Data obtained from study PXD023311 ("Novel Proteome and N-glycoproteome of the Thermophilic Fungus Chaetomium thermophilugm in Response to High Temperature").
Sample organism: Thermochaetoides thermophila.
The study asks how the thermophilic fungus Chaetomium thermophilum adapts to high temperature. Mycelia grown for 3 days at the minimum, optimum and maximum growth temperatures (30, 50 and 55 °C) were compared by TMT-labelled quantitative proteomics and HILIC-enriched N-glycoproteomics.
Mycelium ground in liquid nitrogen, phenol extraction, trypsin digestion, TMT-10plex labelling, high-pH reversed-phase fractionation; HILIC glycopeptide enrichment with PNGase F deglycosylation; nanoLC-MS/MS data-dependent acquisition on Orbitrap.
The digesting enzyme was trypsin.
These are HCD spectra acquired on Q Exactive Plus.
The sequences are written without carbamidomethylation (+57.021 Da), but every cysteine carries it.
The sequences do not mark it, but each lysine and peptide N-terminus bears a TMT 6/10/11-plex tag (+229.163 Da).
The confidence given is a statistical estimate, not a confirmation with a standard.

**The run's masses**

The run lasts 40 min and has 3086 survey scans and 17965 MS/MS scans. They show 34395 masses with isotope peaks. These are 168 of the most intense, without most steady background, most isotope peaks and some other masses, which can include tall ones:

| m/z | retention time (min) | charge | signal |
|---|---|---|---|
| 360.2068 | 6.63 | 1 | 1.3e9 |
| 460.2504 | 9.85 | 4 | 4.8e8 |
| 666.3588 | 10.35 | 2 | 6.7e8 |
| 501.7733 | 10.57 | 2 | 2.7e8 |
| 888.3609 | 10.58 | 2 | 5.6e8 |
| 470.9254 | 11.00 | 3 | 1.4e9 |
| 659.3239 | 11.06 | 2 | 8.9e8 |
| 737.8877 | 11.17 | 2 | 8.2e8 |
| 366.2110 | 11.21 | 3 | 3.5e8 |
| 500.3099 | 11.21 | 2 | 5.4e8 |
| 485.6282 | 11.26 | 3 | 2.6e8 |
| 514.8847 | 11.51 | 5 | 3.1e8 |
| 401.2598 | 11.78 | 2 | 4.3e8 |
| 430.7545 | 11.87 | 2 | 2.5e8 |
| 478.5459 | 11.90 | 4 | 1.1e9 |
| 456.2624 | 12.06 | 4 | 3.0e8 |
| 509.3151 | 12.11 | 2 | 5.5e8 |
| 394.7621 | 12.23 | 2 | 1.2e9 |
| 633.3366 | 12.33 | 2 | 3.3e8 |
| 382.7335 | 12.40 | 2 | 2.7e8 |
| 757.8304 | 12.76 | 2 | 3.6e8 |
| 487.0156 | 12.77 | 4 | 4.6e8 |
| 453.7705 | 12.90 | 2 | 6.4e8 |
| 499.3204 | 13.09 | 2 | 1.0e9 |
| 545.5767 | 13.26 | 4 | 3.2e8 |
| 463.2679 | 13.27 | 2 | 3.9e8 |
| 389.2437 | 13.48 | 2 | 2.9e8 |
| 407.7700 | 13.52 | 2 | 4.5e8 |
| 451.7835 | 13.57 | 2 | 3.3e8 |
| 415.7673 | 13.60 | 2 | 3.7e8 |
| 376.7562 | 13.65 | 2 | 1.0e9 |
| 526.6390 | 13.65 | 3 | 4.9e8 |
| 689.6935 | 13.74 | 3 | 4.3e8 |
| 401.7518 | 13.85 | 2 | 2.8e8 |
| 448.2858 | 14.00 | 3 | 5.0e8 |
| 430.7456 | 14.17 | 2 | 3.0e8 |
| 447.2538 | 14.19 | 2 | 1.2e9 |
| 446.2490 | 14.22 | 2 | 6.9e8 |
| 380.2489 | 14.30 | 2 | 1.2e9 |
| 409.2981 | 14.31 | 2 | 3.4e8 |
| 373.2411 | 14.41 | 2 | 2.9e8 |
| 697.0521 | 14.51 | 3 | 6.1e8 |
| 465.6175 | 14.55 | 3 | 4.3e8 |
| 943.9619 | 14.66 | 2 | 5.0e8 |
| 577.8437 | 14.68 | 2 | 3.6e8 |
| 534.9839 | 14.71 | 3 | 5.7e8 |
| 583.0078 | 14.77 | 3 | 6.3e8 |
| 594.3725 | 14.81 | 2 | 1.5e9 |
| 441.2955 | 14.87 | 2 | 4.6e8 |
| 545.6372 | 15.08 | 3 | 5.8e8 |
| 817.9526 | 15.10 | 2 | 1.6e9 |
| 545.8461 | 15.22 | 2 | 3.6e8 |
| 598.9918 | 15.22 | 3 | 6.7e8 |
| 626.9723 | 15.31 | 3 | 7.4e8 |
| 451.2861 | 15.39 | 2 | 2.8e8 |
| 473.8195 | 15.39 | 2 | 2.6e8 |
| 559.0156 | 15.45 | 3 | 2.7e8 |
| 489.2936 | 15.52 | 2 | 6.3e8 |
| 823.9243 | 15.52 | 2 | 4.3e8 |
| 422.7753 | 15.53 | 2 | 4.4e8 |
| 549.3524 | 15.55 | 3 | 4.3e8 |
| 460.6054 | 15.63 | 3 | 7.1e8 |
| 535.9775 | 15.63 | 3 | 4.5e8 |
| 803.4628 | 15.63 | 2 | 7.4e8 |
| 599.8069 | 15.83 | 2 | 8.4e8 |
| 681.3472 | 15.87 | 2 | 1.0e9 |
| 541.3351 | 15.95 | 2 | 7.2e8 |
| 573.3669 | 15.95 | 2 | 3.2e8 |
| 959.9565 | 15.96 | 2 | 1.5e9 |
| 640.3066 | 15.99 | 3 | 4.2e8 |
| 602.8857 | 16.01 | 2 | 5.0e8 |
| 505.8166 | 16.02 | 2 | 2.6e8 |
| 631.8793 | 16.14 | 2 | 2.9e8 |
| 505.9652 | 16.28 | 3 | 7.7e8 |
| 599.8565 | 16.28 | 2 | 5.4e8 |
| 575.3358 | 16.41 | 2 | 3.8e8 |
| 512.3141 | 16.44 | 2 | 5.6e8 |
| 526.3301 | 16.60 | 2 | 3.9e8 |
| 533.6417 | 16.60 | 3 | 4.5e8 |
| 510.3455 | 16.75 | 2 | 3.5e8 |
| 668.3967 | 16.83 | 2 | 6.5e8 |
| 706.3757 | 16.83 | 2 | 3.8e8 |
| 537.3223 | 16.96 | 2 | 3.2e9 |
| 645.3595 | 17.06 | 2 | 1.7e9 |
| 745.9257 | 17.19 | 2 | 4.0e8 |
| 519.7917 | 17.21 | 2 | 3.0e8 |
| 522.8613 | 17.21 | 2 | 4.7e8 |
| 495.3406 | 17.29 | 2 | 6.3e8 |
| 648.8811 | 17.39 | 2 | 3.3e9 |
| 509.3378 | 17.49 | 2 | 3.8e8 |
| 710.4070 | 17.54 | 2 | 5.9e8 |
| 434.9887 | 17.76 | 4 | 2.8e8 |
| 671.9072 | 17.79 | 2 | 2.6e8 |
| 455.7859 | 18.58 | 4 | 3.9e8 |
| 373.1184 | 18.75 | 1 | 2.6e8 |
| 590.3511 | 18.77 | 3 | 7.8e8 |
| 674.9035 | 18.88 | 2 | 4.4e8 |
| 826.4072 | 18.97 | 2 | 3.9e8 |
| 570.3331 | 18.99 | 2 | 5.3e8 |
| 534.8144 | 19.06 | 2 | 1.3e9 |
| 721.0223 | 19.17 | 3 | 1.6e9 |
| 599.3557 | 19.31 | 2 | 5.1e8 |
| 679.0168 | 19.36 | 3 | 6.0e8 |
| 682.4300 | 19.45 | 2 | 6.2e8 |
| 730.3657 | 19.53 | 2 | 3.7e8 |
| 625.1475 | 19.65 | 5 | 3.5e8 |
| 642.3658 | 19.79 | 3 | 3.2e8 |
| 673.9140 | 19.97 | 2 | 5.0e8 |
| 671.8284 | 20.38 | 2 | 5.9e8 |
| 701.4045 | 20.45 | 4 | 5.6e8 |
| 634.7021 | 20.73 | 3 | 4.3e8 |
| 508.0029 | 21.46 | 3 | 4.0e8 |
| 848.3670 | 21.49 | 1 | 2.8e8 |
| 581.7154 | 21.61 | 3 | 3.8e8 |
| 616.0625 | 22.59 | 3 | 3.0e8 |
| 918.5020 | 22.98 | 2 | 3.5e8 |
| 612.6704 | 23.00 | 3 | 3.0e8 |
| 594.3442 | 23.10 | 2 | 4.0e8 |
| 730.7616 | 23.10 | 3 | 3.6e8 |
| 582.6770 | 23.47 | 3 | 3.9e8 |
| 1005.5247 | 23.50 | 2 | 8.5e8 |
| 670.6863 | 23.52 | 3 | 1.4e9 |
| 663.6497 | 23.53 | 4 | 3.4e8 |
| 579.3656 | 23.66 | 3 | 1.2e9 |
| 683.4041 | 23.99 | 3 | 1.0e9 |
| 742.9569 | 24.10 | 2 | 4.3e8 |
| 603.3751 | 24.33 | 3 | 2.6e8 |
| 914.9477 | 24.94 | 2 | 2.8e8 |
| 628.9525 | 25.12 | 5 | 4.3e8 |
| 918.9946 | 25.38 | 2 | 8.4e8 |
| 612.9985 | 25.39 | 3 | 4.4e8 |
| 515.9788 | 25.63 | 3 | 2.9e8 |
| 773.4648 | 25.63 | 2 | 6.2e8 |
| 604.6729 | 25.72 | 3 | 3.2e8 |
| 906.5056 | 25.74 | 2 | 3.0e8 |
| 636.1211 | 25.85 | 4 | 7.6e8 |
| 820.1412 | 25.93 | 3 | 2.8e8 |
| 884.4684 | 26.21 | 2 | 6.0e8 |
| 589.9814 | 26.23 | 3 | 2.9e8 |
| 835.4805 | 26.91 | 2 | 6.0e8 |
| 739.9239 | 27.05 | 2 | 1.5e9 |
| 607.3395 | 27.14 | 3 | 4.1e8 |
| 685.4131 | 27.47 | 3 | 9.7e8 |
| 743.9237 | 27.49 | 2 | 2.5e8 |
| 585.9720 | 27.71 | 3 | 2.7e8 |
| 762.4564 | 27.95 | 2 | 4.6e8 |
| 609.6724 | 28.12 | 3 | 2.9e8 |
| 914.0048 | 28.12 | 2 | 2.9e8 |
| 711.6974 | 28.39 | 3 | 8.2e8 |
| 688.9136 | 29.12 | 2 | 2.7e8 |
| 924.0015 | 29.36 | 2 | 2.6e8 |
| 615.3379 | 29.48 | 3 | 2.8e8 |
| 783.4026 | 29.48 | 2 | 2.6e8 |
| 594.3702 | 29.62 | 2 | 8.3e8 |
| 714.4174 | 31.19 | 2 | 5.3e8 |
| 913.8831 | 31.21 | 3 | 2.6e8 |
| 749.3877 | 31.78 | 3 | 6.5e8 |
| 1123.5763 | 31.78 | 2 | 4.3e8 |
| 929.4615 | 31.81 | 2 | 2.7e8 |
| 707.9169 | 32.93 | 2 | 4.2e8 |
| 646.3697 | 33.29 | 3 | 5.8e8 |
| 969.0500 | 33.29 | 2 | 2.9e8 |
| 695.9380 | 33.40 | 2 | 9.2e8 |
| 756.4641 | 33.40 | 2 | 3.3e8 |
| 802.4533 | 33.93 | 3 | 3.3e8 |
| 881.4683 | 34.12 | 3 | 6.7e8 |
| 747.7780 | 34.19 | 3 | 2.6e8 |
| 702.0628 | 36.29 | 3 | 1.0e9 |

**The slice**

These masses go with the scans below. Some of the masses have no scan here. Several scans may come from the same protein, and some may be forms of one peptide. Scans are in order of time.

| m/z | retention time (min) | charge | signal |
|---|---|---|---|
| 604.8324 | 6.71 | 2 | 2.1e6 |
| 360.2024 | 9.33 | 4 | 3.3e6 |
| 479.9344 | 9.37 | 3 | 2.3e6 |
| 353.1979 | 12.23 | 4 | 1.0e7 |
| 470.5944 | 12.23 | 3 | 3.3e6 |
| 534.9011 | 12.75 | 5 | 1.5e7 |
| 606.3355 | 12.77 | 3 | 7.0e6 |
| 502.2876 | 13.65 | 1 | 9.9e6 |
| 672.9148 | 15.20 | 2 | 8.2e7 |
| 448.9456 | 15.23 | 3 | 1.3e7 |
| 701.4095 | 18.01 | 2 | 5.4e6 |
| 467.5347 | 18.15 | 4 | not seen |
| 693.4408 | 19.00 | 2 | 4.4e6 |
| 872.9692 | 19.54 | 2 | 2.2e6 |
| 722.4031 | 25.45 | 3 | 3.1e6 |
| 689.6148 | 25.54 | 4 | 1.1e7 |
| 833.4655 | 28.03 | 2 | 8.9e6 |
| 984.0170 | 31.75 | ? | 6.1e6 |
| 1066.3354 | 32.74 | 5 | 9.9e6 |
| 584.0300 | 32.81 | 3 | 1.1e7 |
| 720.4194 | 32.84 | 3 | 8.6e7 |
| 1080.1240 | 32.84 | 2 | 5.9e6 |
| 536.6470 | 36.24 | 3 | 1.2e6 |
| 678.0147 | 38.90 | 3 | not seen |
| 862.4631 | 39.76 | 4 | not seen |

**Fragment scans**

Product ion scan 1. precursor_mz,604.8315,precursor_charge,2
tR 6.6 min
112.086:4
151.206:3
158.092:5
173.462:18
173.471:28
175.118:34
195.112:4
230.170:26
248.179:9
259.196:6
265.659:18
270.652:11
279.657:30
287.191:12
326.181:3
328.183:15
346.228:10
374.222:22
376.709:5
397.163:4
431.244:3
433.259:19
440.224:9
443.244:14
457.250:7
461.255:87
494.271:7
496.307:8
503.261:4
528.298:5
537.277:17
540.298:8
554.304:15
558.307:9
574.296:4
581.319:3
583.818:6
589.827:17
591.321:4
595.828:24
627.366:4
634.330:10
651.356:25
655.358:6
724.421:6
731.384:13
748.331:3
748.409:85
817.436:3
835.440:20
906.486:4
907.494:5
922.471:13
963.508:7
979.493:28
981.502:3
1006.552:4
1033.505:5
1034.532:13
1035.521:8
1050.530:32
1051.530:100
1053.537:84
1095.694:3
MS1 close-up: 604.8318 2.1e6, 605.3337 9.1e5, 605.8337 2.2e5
Candidates, best first:
- GSSPPPPGGAR, 99%
Source protein: Uncharacterized protein (CTHT_0056870, G0SCD9, Chaetomium thermophilum)
Assignments: 175.118 y1+, 457.250 y5+, 554.304 y6+, 651.356 y7+, 326.181 y7++, 748.409 y8+, 835.440 y9+, 922.471 y10+, 287.191 b1+, 374.222 b2+, 461.255 b3+, 558.307 b4+, 655.358 b5+, 906.486 b8+, 963.508 b9+, 158.092 y1-NH3+, 440.224 y5-NH3+, 537.277 y6-NH3+, 634.330 y7-NH3+, 731.384 y8-NH3+, 817.436 y9-H2O+, 443.244 b3-H2O+, 540.298 b4-H2O+, 259.196 a1+, 346.228 a2+, 433.259 a3+, 627.366 a5+, 595.828 precursor-H2O++, 195.112 int. PP, 503.261 int. PPPPGG, 112.086 imm(R-NH3), 230.170 intact tag

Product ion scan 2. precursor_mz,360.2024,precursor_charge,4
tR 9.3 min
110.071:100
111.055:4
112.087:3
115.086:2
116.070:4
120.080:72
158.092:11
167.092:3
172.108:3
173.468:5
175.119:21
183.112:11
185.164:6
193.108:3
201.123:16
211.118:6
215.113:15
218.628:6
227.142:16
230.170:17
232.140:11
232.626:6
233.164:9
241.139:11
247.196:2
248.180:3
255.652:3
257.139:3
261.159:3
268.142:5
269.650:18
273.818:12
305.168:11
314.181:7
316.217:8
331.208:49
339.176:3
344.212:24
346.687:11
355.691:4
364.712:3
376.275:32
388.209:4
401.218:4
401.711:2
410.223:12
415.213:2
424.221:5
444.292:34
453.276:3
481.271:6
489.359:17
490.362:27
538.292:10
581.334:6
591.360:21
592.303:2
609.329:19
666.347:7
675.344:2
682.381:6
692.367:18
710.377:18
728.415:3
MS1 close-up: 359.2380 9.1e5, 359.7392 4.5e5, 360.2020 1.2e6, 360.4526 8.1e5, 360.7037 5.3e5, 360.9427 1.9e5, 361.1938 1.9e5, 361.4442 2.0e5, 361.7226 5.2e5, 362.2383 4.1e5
Candidates, best first:
- NHGATHFIVGR, 99%
Source protein: Sulfate adenylyltransferase (MET3, G0S120, Chaetomium thermophilum)
Assignments: 175.119 y1+, 232.140 y2+, 331.208 y3+, 444.292 y4+, 591.360 y5+, 728.415 y6+, 364.712 y6++, 344.212 b1+, 481.271 b2+, 241.139 b2++, 538.292 b3+, 269.650 b3++, 609.329 b4+, 305.168 b4++, 710.377 b5+, 355.691 b5++, 424.221 b6++, 158.092 y1-NH3+, 215.113 y2-NH3+, 314.181 y3-NH3+, 232.626 b2-NH3++, 592.303 b4-NH3+, 692.367 b5-H2O+, 346.687 b5-H2O++, 415.213 b6-H2O++, 316.217 a1+, 453.276 a2+, 581.334 a4+, 682.381 a5+, 233.164 int. FI-CO, 261.159 int. FI, 110.071 imm(H), 112.087 imm(R-NH3), 120.080 imm(F), 230.170 intact tag

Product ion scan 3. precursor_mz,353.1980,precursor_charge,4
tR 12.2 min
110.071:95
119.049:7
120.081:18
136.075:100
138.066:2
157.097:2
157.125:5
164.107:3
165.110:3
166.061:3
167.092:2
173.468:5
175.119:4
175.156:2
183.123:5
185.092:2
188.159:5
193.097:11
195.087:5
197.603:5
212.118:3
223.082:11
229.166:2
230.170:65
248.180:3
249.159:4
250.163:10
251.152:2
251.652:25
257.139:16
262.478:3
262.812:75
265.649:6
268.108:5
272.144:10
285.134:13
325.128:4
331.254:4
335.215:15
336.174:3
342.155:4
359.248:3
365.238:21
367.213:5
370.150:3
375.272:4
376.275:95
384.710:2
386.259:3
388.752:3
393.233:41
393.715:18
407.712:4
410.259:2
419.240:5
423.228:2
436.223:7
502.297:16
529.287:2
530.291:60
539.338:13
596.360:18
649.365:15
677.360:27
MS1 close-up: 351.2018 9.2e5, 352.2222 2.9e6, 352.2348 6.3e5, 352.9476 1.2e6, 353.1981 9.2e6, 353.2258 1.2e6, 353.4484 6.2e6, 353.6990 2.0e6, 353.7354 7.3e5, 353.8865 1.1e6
Candidates, best first:
- YHFHGYK, 99%
Source protein: Cholesterol oxidase (CTHT_0027980, G0S7F7, Chaetomium thermophilum)
Assignments: 376.275 y1+, 539.338 y2+, 596.360 y3+, 367.213 y4++, 393.233 b1+, 530.291 b2+, 265.649 b2++, 677.360 b3+, 407.712 b4++, 272.144 b4+++, 436.223 b5++, 359.248 y1-NH3+, 365.238 a1+, 502.297 a2+, 649.365 a3+, 167.092 int. HG-CO, 195.087 int. HG, 257.139 int. HF-CO, 285.134 int. HF, 342.155 int. FHG, 110.071 imm(H), 120.081 imm(F), 136.075 imm(Y), 230.170 intact tag

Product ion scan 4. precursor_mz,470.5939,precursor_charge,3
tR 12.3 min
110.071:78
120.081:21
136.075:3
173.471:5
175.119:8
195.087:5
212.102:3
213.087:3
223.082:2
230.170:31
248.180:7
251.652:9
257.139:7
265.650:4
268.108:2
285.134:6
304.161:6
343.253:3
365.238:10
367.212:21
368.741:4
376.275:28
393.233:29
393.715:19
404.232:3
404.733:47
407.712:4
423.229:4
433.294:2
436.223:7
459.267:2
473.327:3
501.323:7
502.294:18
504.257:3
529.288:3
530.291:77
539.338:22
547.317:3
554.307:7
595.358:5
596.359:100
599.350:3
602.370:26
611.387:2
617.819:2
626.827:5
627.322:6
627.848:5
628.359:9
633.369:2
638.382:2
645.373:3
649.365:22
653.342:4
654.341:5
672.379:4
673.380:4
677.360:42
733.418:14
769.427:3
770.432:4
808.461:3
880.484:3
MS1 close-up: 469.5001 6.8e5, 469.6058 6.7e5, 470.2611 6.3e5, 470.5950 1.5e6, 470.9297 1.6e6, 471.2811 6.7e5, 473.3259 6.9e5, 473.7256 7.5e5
Same neutral mass as scan 3, in a different charge state and at about the same time. Shared peaks include that scan's b2++, b3+, b4++, b5++, y1+, y2+, y3+ and y4++.
Candidates, best first:
- YHFHGYK, 99%
Source protein: Cholesterol oxidase (CTHT_0027980, G0S7F7, Chaetomium thermophilum)
Assignments: 376.275 y1+, 539.338 y2+, 596.359 y3+, 733.418 y4+, 367.212 y4++, 880.484 y5+, 393.233 b1+, 530.291 b2+, 265.650 b2++, 677.360 b3+, 407.712 b4++, 436.223 b5++, 365.238 a1+, 502.294 a2+, 649.365 a3+, 195.087 int. HG, 257.139 int. HF-CO, 285.134 int. HF, 110.071 imm(H), 120.081 imm(F), 136.075 imm(Y), 230.170 intact tag
Probable second peptide in the scan: LASHPNVGNIR/3 at m/z 469.61, with 175.119 y1+, 459.267 y4+, 501.323 b3+, 638.382 b4+, 672.379 y6+, 769.427 y7+

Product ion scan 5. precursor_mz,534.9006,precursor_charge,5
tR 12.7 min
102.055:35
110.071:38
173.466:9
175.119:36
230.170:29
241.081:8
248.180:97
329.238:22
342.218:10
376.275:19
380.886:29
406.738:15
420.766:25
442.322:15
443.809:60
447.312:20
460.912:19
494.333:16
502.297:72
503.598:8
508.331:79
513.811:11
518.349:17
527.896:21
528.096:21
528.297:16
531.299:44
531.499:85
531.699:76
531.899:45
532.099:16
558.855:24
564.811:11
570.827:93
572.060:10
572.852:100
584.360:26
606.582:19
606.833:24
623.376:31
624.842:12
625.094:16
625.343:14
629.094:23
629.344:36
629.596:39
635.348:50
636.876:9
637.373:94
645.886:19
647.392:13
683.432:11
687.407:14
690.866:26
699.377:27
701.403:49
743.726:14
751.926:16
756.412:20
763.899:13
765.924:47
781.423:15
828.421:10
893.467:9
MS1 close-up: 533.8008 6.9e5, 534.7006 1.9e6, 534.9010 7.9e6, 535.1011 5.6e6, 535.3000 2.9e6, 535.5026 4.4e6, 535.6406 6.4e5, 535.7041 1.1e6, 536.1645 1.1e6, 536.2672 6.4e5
Candidates, best first: no confident match

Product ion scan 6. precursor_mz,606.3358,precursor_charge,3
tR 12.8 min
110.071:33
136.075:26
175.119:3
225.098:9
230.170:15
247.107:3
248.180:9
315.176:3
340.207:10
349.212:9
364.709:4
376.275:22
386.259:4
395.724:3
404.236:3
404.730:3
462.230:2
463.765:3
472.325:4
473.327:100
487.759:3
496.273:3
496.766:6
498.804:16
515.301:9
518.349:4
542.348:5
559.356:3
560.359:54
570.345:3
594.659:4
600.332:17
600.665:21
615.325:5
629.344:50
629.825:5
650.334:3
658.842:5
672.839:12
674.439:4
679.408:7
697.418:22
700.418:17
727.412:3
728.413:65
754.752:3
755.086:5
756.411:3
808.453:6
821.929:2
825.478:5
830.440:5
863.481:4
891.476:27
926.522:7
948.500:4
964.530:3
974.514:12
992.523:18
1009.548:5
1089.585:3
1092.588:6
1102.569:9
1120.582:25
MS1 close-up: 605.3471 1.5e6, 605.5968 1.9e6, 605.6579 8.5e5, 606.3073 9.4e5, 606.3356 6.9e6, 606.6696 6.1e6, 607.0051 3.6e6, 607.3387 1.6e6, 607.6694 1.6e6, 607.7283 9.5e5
Candidates, best first:
- GVENVYTQHSPK, 99%
Source protein: Vacuolar protein sorting-associated protein 45 (CTHT_0023980, G0S539, Chaetomium thermophilum)
Assignments: 376.275 y1+, 473.327 y2+, 560.359 y3+, 697.418 y4+, 349.212 y4++, 825.478 y5+, 926.522 y6+, 463.765 y6++, 1089.585 y7+, 386.259 b2+, 515.301 b3+, 629.344 b4+, 728.413 b5+, 891.476 b6+, 992.523 b7+, 1120.582 b8+, 672.839 b10++, 542.348 y3-H2O+, 679.408 y4-H2O+, 340.207 y4-H2O++, 808.453 y5-NH3+, 404.236 y5-H2O++, 404.730 y5-NH3++, 974.514 b7-H2O+, 1102.569 b8-H2O+, 700.418 a5+, 863.481 a6+, 964.530 a7+, 1092.588 a8+, 600.332 precursor-H2O+++, 600.665 precursor-NH3+++, 225.098 int. HS, 110.071 imm(H), 136.075 imm(Y), 230.170 intact tag

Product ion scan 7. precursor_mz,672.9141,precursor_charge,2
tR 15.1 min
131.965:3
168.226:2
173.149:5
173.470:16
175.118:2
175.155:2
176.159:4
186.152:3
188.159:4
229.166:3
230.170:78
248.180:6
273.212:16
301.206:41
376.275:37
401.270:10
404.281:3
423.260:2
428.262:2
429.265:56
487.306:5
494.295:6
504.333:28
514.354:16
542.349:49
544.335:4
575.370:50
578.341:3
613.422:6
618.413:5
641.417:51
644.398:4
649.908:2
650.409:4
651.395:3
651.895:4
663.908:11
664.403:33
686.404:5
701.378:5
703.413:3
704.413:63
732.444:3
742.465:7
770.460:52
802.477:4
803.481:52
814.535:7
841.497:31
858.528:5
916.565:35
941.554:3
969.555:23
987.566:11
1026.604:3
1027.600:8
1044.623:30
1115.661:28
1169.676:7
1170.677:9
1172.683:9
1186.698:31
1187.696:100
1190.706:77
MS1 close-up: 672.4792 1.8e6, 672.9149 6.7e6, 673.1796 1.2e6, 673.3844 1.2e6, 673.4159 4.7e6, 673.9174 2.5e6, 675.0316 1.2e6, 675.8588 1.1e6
Candidates, best first:
- AQLVEAQK, 99%
Source protein: NIPSNAP domain-containing protein (CTHT_0010700, G0S0N9, Chaetomium thermophilum)
Assignments: 376.275 y1+, 504.333 y2+, 575.370 y3+, 704.413 y4+, 803.481 y5+, 916.565 y6+, 1044.623 y7+, 301.206 b1+, 429.265 b2+, 542.349 b3+, 641.417 b4+, 770.460 b5+, 841.497 b6+, 969.555 b7+, 487.306 y2-NH3+, 686.404 y4-H2O+, 1026.604 y7-H2O+, 1027.600 y7-NH3+, 273.212 a1+, 401.270 a2+, 514.354 a3+, 613.422 a4+, 742.465 a5+, 941.554 a7+, 663.908 precursor-H2O++, 664.403 precursor-NH3++, 230.170 intact tag

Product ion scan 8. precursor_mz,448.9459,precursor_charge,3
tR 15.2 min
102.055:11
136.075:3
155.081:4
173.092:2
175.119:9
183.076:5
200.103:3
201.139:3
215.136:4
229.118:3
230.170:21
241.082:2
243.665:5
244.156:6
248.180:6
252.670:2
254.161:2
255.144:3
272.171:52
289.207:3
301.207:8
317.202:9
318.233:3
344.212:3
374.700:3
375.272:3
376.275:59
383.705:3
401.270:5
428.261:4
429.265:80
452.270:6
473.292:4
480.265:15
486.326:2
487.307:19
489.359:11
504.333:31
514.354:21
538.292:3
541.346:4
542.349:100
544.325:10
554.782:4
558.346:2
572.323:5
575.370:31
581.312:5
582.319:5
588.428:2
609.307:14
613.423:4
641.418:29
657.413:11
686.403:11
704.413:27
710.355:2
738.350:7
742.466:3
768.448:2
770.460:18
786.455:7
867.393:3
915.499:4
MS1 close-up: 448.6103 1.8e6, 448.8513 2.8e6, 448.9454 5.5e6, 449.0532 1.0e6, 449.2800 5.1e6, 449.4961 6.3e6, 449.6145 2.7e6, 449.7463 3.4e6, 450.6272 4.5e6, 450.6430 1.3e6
Same neutral mass as scan 7, at another charge and at about the same time. Recurring here: that scan's b2+, b3+, b4+, b5+, y1+, y2+, y3+ and y4+.
Candidates, best first:
- AQLVEAQK, 99%
Source protein: NIPSNAP domain-containing protein (CTHT_0010700, G0S0N9, Chaetomium thermophilum)
Assignments: 376.275 y1+, 504.333 y2+, 252.670 y2++, 575.370 y3+, 704.413 y4+, 301.207 b1+, 429.265 b2+, 542.349 b3+, 641.418 b4+, 770.460 b5+, 486.326 y2-H2O+, 487.307 y2-NH3+, 244.156 y2-NH3++, 558.346 y3-NH3+, 686.403 y4-H2O+, 786.455 y5-NH3+, 401.270 a2+, 514.354 a3+, 613.423 a4+, 742.466 a5+, 200.103 int. AQ, 229.118 int. VE, 102.055 imm(E), 230.170 intact tag

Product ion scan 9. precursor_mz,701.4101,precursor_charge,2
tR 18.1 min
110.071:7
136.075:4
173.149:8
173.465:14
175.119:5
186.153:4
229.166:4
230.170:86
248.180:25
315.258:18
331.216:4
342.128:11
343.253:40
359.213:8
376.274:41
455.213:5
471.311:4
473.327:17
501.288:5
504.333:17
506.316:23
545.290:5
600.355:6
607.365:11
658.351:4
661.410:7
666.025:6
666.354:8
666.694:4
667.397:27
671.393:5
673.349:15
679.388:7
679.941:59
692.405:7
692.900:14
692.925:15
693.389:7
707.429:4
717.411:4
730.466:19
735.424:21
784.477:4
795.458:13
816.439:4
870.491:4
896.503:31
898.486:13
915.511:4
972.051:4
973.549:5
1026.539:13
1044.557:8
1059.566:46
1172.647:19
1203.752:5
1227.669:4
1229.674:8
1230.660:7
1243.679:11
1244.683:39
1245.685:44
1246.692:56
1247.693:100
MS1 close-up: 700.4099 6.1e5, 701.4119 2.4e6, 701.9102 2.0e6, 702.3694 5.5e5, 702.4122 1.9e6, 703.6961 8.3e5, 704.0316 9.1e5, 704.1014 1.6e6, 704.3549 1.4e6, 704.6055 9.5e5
Candidates, best first:
- LYTQYQK, 99%
Source protein: Phosphatidate cytidylyltransferase, mitochondrial (CTHT_0036640, G0S7K5, Chaetomium thermophilum)
Assignments: 376.274 y1+, 504.333 y2+, 667.397 y3+, 795.458 y4+, 896.503 y5+, 1059.566 y6+, 343.253 b1+, 506.316 b2+, 607.365 b3+, 735.424 b4+, 898.486 b5+, 1026.539 b6+, 717.411 b4-H2O+, 315.258 a1+, 707.429 a4+, 870.491 a5+, 692.405 precursor-H2O++, 692.900 precursor-NH3++, 136.075 imm(Y), 230.170 intact tag

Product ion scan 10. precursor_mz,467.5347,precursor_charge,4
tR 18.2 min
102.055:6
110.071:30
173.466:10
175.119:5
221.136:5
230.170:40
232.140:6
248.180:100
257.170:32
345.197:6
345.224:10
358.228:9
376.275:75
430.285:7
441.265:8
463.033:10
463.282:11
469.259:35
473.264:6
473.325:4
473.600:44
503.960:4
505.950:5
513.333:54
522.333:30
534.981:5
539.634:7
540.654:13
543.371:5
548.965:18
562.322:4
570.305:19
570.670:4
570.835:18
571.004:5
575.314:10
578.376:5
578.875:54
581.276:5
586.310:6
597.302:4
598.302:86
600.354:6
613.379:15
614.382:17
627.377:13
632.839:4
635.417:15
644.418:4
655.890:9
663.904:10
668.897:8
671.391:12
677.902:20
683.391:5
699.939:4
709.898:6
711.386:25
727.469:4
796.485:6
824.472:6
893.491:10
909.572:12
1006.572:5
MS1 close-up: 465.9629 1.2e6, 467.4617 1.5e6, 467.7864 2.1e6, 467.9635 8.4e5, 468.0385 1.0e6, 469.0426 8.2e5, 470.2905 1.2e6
Candidates, best first: none found

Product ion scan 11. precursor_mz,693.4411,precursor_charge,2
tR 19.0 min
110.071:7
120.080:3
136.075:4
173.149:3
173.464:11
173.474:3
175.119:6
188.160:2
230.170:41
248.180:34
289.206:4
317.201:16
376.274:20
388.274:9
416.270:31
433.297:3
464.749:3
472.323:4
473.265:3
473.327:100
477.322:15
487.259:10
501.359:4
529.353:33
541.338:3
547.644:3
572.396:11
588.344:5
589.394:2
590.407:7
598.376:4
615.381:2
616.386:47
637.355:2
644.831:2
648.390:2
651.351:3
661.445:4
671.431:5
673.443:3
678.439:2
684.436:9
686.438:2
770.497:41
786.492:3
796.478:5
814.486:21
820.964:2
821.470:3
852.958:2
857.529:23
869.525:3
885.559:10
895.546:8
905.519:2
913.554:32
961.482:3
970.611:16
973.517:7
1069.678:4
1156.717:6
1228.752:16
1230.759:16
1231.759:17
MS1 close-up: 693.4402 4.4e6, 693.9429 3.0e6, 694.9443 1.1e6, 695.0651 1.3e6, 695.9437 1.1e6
Candidates, best first:
- SVLSPTVPK, 99%
Source protein: Diphthine--ammonia ligase (CTHT_0009350, G0S0A7, Chaetomium thermophilum)
Assignments: 376.274 y1+, 473.327 y2+, 572.396 y3+, 673.443 y4+, 770.497 y5+, 857.529 y6+, 970.611 y7+, 1069.678 y8+, 317.201 b1+, 416.270 b2+, 529.353 b3+, 616.386 b4+, 814.486 b6+, 913.554 b7+, 598.376 b4-H2O+, 796.478 b6-H2O+, 895.546 b7-H2O+, 289.206 a1+, 388.274 a2+, 501.359 a3+, 786.492 a6+, 885.559 a7+, 684.436 precursor-H2O++, 230.170 intact tag

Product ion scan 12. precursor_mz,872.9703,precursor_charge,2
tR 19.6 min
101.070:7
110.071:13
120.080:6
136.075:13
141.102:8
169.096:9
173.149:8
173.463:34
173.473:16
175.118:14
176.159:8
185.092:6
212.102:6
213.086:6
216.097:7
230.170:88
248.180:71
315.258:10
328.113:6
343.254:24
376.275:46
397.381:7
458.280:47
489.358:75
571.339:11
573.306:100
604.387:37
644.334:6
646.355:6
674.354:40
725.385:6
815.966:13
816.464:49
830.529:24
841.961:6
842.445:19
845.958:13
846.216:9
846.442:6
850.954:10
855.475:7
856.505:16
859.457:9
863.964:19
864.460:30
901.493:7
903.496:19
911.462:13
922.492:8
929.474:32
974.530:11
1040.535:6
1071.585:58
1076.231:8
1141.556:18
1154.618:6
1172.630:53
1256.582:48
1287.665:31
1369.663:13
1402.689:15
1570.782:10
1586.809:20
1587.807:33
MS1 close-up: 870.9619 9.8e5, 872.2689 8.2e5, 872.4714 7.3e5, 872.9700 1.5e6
Candidates, best first:
- IDDTPASPDDLK, 99%
Source protein: Calnexin-like protein (CTHT_0053590, G0SBH4, Chaetomium thermophilum)
Assignments: 376.275 y1+, 489.358 y2+, 604.387 y3+, 816.464 y5+, 903.496 y6+, 974.530 y7+, 1071.585 y8+, 1172.630 y9+, 1287.665 y10+, 644.334 y10++, 1402.689 y11+, 343.254 b1+, 458.280 b2+, 573.306 b3+, 674.354 b4+, 842.445 b6+, 929.474 b7+, 1141.556 b9+, 1256.582 b10+, 1369.663 b11+, 1154.618 y9-H2O+, 911.462 b7-H2O+, 315.258 a1+, 646.355 a4+, 863.964 precursor-H2O++, 864.460 precursor-NH3++, 141.102 int. PA-CO, 169.096 int. PA, 185.092 int. SP, 213.086 int. PD, 328.113 int. PDD, 230.170 intact tag

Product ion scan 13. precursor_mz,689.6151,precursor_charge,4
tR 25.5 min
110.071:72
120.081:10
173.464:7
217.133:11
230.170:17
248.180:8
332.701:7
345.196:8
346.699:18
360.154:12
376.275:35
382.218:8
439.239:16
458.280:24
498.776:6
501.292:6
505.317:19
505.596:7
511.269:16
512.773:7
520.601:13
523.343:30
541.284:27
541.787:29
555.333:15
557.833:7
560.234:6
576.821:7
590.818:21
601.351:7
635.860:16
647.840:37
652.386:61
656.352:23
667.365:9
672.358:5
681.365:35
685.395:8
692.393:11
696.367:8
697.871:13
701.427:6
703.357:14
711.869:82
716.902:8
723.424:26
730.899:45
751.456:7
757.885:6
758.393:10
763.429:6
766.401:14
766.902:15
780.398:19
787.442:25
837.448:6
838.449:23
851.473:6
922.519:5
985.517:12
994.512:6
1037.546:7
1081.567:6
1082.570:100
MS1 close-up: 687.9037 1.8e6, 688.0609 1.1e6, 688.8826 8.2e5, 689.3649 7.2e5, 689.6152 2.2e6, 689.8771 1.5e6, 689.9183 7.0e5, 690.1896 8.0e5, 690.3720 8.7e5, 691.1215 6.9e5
Candidates, best first:
- DLPHANFGVNQHIPFDAEFK with an M+1 precursor, 99%
Source protein: Phosphatidate cytidylyltransferase, mitochondrial (CTHT_0036640, G0S7K5, Chaetomium thermophilum)
Assignments: 376.275 y1+, 523.343 y2+, 652.386 y3+, 723.424 y4+, 838.449 y5+, 985.517 y6+, 1082.570 y7+, 541.787 y7++, 837.448 y12++, 345.196 b1+, 458.280 b2+, 555.333 b3+, 692.393 b4+, 346.699 b4++, 763.429 b5+, 382.218 b5++, 439.239 b6++, 512.773 b7++, 1081.567 b8+, 541.284 b8++, 590.818 b9++, 647.840 b10++, 711.869 b11++, 780.398 b12++, 520.601 b12+++, 703.357 b11-NH3++, 360.154 int. PFD, 560.234 int. PFDAE, 110.071 imm(H), 120.081 imm(F), 230.170 intact tag

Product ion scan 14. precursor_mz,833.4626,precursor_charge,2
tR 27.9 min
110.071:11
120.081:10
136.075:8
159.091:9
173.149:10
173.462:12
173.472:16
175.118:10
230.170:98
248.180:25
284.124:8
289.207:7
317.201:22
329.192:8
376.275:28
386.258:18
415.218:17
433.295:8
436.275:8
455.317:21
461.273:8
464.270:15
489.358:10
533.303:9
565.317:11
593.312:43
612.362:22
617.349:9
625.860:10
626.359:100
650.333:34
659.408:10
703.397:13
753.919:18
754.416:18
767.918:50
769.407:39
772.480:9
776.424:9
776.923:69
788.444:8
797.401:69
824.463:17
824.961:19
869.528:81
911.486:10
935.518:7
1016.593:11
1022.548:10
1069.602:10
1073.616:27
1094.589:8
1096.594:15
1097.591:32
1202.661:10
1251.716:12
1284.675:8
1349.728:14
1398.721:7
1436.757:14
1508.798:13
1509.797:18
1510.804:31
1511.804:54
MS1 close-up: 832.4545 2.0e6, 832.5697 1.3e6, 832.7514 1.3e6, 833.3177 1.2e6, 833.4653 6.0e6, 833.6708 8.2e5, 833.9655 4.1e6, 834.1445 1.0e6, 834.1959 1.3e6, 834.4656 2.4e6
Candidates, best first:
- SFEGFPKPGEI, 99%
Source protein: Peptide hydrolase (CTHT_0037000, G0S7N9, Chaetomium thermophilum)
Assignments: 415.218 y4+, 772.480 y5+, 869.528 y6+, 1016.593 y7+, 1073.616 y8+, 1202.661 y9+, 1349.728 y10+, 317.201 b1+, 464.270 b2+, 593.312 b3+, 650.333 b4+, 797.401 b5+, 1251.716 b7+, 626.359 b7++, 703.397 b9++, 767.918 b10++, 617.349 b7-H2O++, 289.207 a1+, 436.275 a2+, 565.317 a3+, 769.407 a5+, 824.463 precursor-H2O++, 284.124 int. PGE, 455.317 int. PK, 659.408 int. GFPK, 120.081 imm(F), 230.170 intact tag, 824.961 precursor-H2O++ iso1

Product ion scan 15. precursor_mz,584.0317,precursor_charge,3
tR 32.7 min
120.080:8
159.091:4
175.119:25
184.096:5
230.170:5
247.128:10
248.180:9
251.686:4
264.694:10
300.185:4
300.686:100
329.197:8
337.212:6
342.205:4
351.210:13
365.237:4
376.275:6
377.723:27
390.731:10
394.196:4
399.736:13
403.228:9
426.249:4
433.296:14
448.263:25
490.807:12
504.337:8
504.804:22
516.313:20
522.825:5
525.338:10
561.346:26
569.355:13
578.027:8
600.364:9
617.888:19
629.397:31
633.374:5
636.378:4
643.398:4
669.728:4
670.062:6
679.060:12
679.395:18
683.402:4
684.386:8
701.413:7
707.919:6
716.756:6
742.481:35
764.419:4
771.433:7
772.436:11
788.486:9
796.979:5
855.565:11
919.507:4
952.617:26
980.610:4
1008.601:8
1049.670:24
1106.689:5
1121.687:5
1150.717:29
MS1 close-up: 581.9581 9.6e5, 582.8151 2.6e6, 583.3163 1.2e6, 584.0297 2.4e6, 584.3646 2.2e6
Candidates, best first:
- RVDTPPILLILDR, 99%
Source protein: Vacuolar protein sorting-associated protein 45 (CTHT_0023980, G0S539, Chaetomium thermophilum)
Assignments: 175.119 y1+, 403.228 y3+, 516.313 y4+, 629.397 y5+, 742.481 y6+, 855.565 y7+, 952.617 y8+, 1049.670 y9+, 525.338 y9++, 1150.717 y10+, 633.374 y11++, 600.364 b3+, 300.686 b3++, 701.413 b4+, 351.210 b4++, 399.736 b5++, 448.263 b6++, 1008.601 b7+, 504.804 b7++, 1121.687 b8+, 561.346 b8++, 617.888 b9++, 788.486 b12++, 683.402 b4-H2O+, 684.386 b4-NH3+, 342.205 b4-H2O++, 390.731 b5-H2O++, 980.610 a7+, 578.027 precursor-H2O+++, 230.170 intact tag

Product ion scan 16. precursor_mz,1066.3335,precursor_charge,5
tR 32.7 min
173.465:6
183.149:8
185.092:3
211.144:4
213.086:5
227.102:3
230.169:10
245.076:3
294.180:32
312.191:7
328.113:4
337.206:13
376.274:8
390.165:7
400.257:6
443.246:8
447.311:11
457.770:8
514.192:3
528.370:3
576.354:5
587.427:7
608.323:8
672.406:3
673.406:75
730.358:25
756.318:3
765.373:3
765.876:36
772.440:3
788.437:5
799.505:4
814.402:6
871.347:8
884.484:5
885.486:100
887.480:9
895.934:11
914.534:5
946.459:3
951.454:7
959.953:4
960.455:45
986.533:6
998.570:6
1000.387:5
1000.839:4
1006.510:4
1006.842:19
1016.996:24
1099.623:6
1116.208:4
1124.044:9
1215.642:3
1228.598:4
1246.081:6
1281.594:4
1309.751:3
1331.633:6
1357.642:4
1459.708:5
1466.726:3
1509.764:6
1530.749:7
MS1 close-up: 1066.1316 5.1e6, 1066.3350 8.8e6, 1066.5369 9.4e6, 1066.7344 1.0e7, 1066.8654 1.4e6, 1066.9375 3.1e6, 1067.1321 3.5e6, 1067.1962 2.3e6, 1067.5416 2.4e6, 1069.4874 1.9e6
Candidates, best first:
- KPDDWDEDAPYEIVDEDAVKPDDWLEDEPLTIPDPEAK with an M+1 precursor, 99%
Source protein: Calnexin-like protein (CTHT_0053590, G0SBH4, Chaetomium thermophilum)
Assignments: 376.274 y1+, 447.311 y2+, 576.354 y3+, 673.406 y4+, 337.206 y4++, 788.437 y5+, 885.486 y6+, 443.246 y6++, 998.570 y7+, 1099.623 y8+, 1309.751 y10+, 587.427 b1+, 799.505 b3+, 400.257 b3++, 914.534 b4+, 457.770 b4++, 1215.642 b6+, 608.323 b6++, 1459.708 b8+, 730.358 b8++, 1530.749 b9+, 765.876 b9++, 814.402 b10++, 895.934 b11++, 960.455 b12++, 1016.996 b13++, 1124.044 b15++, 1246.081 b17++, 1281.594 b18++, 1509.764 b20++, 1006.842 b20+++, 951.454 b12-H2O++, 183.149 int. PL-CO, 185.092 int. PD-CO, 211.144 int. PL, 213.086 int. PD, 227.102 int. EP, 245.076 int. DE, 294.180 int. PLT-H2O, 312.191 int. PLT, 328.113 int. PDD, 390.165 int. PYE, 514.192 int. PDDW, 528.370 int. AVK, 756.318 int. PDDWLE, 230.169 intact tag

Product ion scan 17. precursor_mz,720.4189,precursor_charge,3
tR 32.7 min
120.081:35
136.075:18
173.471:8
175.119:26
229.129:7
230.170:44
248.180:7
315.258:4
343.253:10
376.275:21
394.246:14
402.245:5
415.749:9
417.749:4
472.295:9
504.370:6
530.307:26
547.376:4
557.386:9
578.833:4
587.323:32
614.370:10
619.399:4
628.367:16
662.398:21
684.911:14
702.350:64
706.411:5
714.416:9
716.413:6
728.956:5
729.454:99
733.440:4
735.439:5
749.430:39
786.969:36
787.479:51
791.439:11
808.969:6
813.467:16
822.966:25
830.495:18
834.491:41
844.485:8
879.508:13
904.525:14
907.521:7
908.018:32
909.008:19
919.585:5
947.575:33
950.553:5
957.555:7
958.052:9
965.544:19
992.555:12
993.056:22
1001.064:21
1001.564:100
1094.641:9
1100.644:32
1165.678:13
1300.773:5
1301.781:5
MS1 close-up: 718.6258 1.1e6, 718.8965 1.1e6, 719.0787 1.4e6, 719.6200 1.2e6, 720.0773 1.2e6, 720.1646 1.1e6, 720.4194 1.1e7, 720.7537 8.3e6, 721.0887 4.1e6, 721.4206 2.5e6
Candidates, best first:
- LEDDKPVLEFLGVAR, 99%
Source protein: Cholesterol oxidase (CTHT_0027980, G0S7F7, Chaetomium thermophilum)
Assignments: 175.119 y1+, 402.245 y4+, 662.398 y6+, 791.439 y7+, 904.525 y8+, 1100.644 y10+, 729.454 y11++, 786.969 y12++, 844.485 y13++, 909.008 y14++, 343.253 b1+, 472.295 b2+, 587.323 b3+, 702.350 b4+, 530.307 b5++, 578.833 b6++, 628.367 b7++, 684.911 b8++, 749.430 b9++, 822.966 b10++, 879.508 b11++, 908.018 b12++, 957.555 b13++, 229.129 y2-NH3+, 315.258 a1+, 714.416 precursor-H2O+++, 120.081 imm(F), 230.170 intact tag, 958.052 b13++ iso1

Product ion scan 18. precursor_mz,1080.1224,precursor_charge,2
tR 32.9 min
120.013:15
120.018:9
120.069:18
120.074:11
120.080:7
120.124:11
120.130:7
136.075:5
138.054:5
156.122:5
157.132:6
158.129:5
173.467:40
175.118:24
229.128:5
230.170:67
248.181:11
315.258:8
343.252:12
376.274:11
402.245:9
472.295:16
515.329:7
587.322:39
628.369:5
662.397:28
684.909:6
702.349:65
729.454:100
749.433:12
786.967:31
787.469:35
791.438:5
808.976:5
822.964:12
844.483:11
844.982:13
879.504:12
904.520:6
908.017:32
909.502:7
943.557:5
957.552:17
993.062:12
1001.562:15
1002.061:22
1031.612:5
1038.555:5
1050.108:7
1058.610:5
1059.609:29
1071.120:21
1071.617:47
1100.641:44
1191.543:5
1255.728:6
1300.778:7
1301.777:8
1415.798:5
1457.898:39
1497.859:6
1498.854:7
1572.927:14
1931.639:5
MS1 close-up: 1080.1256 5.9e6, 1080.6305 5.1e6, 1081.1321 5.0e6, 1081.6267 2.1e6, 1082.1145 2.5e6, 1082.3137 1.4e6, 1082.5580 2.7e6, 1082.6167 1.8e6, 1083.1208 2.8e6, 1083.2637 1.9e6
Same neutral mass as scan 17, in a different charge state and at about the same time. Recurring here: that scan's y4+, y6+, y7+, y8+, y10+, y11++, y12++ and y13++.
Candidates, best first:
- LEDDKPVLEFLGVAR, 99%
Source protein: Cholesterol oxidase (CTHT_0027980, G0S7F7, Chaetomium thermophilum)
Assignments: 175.118 y1+, 402.245 y4+, 515.329 y5+, 662.397 y6+, 791.438 y7+, 904.520 y8+, 1100.641 y10+, 1457.898 y11+, 729.454 y11++, 1572.927 y12+, 786.967 y12++, 844.483 y13++, 343.252 b1+, 472.295 b2+, 587.322 b3+, 702.349 b4+, 1059.609 b5+, 1255.728 b7+, 628.369 b7++, 684.909 b8++, 1497.859 b9+, 749.433 b9++, 822.964 b10++, 879.504 b11++, 908.017 b12++, 957.552 b13++, 993.062 b14++, 229.128 y2-NH3+, 315.258 a1+, 1031.612 a5+, 1071.120 precursor-H2O++, 1071.617 precursor-NH3++, 120.080 imm(F), 230.170 intact tag, 787.469 y12++ iso1, 844.982 y13++ iso1, 1498.854 b9+ iso1

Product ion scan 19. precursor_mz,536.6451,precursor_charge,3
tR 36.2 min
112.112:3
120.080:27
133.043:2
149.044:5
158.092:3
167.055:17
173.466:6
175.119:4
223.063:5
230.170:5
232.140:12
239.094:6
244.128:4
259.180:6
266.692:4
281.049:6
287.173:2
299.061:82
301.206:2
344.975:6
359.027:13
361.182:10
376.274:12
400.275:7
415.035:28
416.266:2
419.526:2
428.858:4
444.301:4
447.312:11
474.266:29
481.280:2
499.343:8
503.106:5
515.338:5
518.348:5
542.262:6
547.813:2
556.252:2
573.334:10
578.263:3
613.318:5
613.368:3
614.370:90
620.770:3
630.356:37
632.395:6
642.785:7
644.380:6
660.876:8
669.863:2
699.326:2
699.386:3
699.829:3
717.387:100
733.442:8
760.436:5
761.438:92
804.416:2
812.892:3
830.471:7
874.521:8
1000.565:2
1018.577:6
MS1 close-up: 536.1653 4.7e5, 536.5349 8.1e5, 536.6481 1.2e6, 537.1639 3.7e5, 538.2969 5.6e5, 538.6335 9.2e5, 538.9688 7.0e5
Candidates, best first:
- TIEITSSDGVK, 90%
Source protein: Cholesterol oxidase (CTHT_0027980, G0S7F7, Chaetomium thermophilum)
Assignments: 376.274 y1+, 266.692 y3++, 444.301 b2+, 573.334 b3+, 874.521 b6+, 515.338 y3-NH3+, 630.356 y4-NH3+, 717.387 y5-NH3+, 804.416 y6-NH3+, 1018.577 y8-NH3+, 230.170 intact tag

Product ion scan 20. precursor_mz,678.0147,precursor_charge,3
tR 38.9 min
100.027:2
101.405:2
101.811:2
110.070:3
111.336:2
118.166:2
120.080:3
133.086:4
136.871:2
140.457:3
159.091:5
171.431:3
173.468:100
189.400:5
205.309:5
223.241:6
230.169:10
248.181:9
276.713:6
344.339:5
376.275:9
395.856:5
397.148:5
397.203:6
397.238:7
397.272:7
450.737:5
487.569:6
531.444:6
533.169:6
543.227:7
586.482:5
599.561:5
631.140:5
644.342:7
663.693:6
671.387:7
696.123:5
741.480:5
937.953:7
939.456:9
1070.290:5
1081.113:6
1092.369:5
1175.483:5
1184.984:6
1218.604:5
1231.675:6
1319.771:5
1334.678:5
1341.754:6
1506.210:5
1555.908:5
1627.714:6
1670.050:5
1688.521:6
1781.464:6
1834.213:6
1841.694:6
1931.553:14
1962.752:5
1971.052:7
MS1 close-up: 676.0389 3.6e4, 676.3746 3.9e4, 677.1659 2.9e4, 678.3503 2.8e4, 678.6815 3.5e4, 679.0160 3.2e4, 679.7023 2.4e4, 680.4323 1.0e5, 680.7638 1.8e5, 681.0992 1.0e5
Candidates, best first: no confident match

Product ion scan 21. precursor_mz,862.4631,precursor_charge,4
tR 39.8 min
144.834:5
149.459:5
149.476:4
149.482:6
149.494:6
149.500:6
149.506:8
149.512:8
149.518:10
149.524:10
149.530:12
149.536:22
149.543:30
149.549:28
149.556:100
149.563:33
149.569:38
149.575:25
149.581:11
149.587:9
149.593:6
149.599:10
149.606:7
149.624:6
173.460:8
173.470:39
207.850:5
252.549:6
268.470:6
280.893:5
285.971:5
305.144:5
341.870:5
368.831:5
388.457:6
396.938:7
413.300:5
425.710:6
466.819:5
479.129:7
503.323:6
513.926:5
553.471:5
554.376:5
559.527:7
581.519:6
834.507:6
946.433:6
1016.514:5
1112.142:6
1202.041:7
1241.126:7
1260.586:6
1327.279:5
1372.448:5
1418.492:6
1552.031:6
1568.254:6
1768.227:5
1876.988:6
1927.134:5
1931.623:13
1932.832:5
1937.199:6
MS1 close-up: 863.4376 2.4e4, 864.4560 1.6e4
Candidates, best first: no peptide assigned

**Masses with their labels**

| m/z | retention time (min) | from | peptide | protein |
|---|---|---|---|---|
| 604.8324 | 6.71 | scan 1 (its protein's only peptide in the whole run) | GSSPPPPGGAR | Uncharacterized protein (G0SCD9) (rests on one peptide) |
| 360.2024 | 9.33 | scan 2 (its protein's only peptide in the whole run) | NHGATHFIVGR | MET3 (rests on one peptide) |
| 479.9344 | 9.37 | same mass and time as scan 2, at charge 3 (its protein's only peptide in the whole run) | NHGATHFIVGR | MET3 (rests on one peptide) |
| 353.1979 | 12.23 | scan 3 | YHFHGYK | Cholesterol oxidase (G0S7F7) |
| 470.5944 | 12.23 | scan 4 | YHFHGYK | Cholesterol oxidase (G0S7F7) |
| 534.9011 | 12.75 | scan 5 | unknown | - |
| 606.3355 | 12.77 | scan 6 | GVENVYTQHSPK | Vacuolar protein sorting-associated protein 45 (G0S539) |
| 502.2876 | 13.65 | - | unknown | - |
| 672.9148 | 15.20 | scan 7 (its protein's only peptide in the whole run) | AQLVEAQK | NIPSNAP domain-containing protein (G0S0N9) (rests on one peptide) |
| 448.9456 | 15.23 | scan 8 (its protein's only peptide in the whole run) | AQLVEAQK | NIPSNAP domain-containing protein (G0S0N9) (rests on one peptide) |
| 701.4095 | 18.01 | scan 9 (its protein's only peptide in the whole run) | LYTQYQK | Phosphatidate cytidylyltransferase, mitochondrial (G0S7K5) (rests on one peptide) |
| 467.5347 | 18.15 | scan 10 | unknown | - |
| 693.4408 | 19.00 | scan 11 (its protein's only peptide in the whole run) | SVLSPTVPK | Diphthine--ammonia ligase (G0S0A7) (rests on one peptide) |
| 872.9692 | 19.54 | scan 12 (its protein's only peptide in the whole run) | IDDTPASPDDLK | Calnexin-like protein (G0SBH4) (rests on one peptide) |
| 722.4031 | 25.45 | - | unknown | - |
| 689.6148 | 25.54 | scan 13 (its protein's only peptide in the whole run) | DLPHANFGVNQHIPFDAEFK with an M+1 precursor | Phosphatidate cytidylyltransferase, mitochondrial (G0S7K5) (rests on one peptide) |
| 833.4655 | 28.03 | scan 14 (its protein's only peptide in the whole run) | SFEGFPKPGEI | Peptide hydrolase (G0S7N9) (rests on one peptide) |
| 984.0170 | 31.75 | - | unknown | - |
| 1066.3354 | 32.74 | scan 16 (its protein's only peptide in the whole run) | KPDDWDEDAPYEIVDEDAVKPDDWLEDEPLTIPDPEAK with an M+1 precursor | Calnexin-like protein (G0SBH4) (rests on one peptide) |
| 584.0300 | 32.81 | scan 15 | RVDTPPILLILDR | Vacuolar protein sorting-associated protein 45 (G0S539) |
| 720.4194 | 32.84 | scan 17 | LEDDKPVLEFLGVAR | Cholesterol oxidase (G0S7F7) |
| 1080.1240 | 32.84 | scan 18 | LEDDKPVLEFLGVAR | Cholesterol oxidase (G0S7F7) |
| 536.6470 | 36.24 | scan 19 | TIEITSSDGVK | Cholesterol oxidase (G0S7F7) |
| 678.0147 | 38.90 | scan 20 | unknown | - |
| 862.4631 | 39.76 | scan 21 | unknown | - |

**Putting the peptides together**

- Scans 3, 4, 17, 18 and 19: 3 peptides of Cholesterol oxidase (CTHT_0027980, G0S7F7, Chaetomium thermophilum). These scans cover residues 560-574, 856-862 and 984-994 of its 1364 residues.
- Scans 6 and 15: 2 peptides of Vacuolar protein sorting-associated protein 45 (CTHT_0023980, G0S539, Chaetomium thermophilum). These scans cover residues 221-233 and 490-501 of its 624 residues.
- Scans 9 and 13: 2 peptides of Phosphatidate cytidylyltransferase, mitochondrial (CTHT_0036640, G0S7K5, Chaetomium thermophilum). These scans cover residues 108-127 and 411-417 of its 531 residues.
- Scans 12 and 16: 2 peptides of Calnexin-like protein (CTHT_0053590, G0SBH4, Chaetomium thermophilum). These scans cover residues 289-326 and 462-473 of its 575 residues.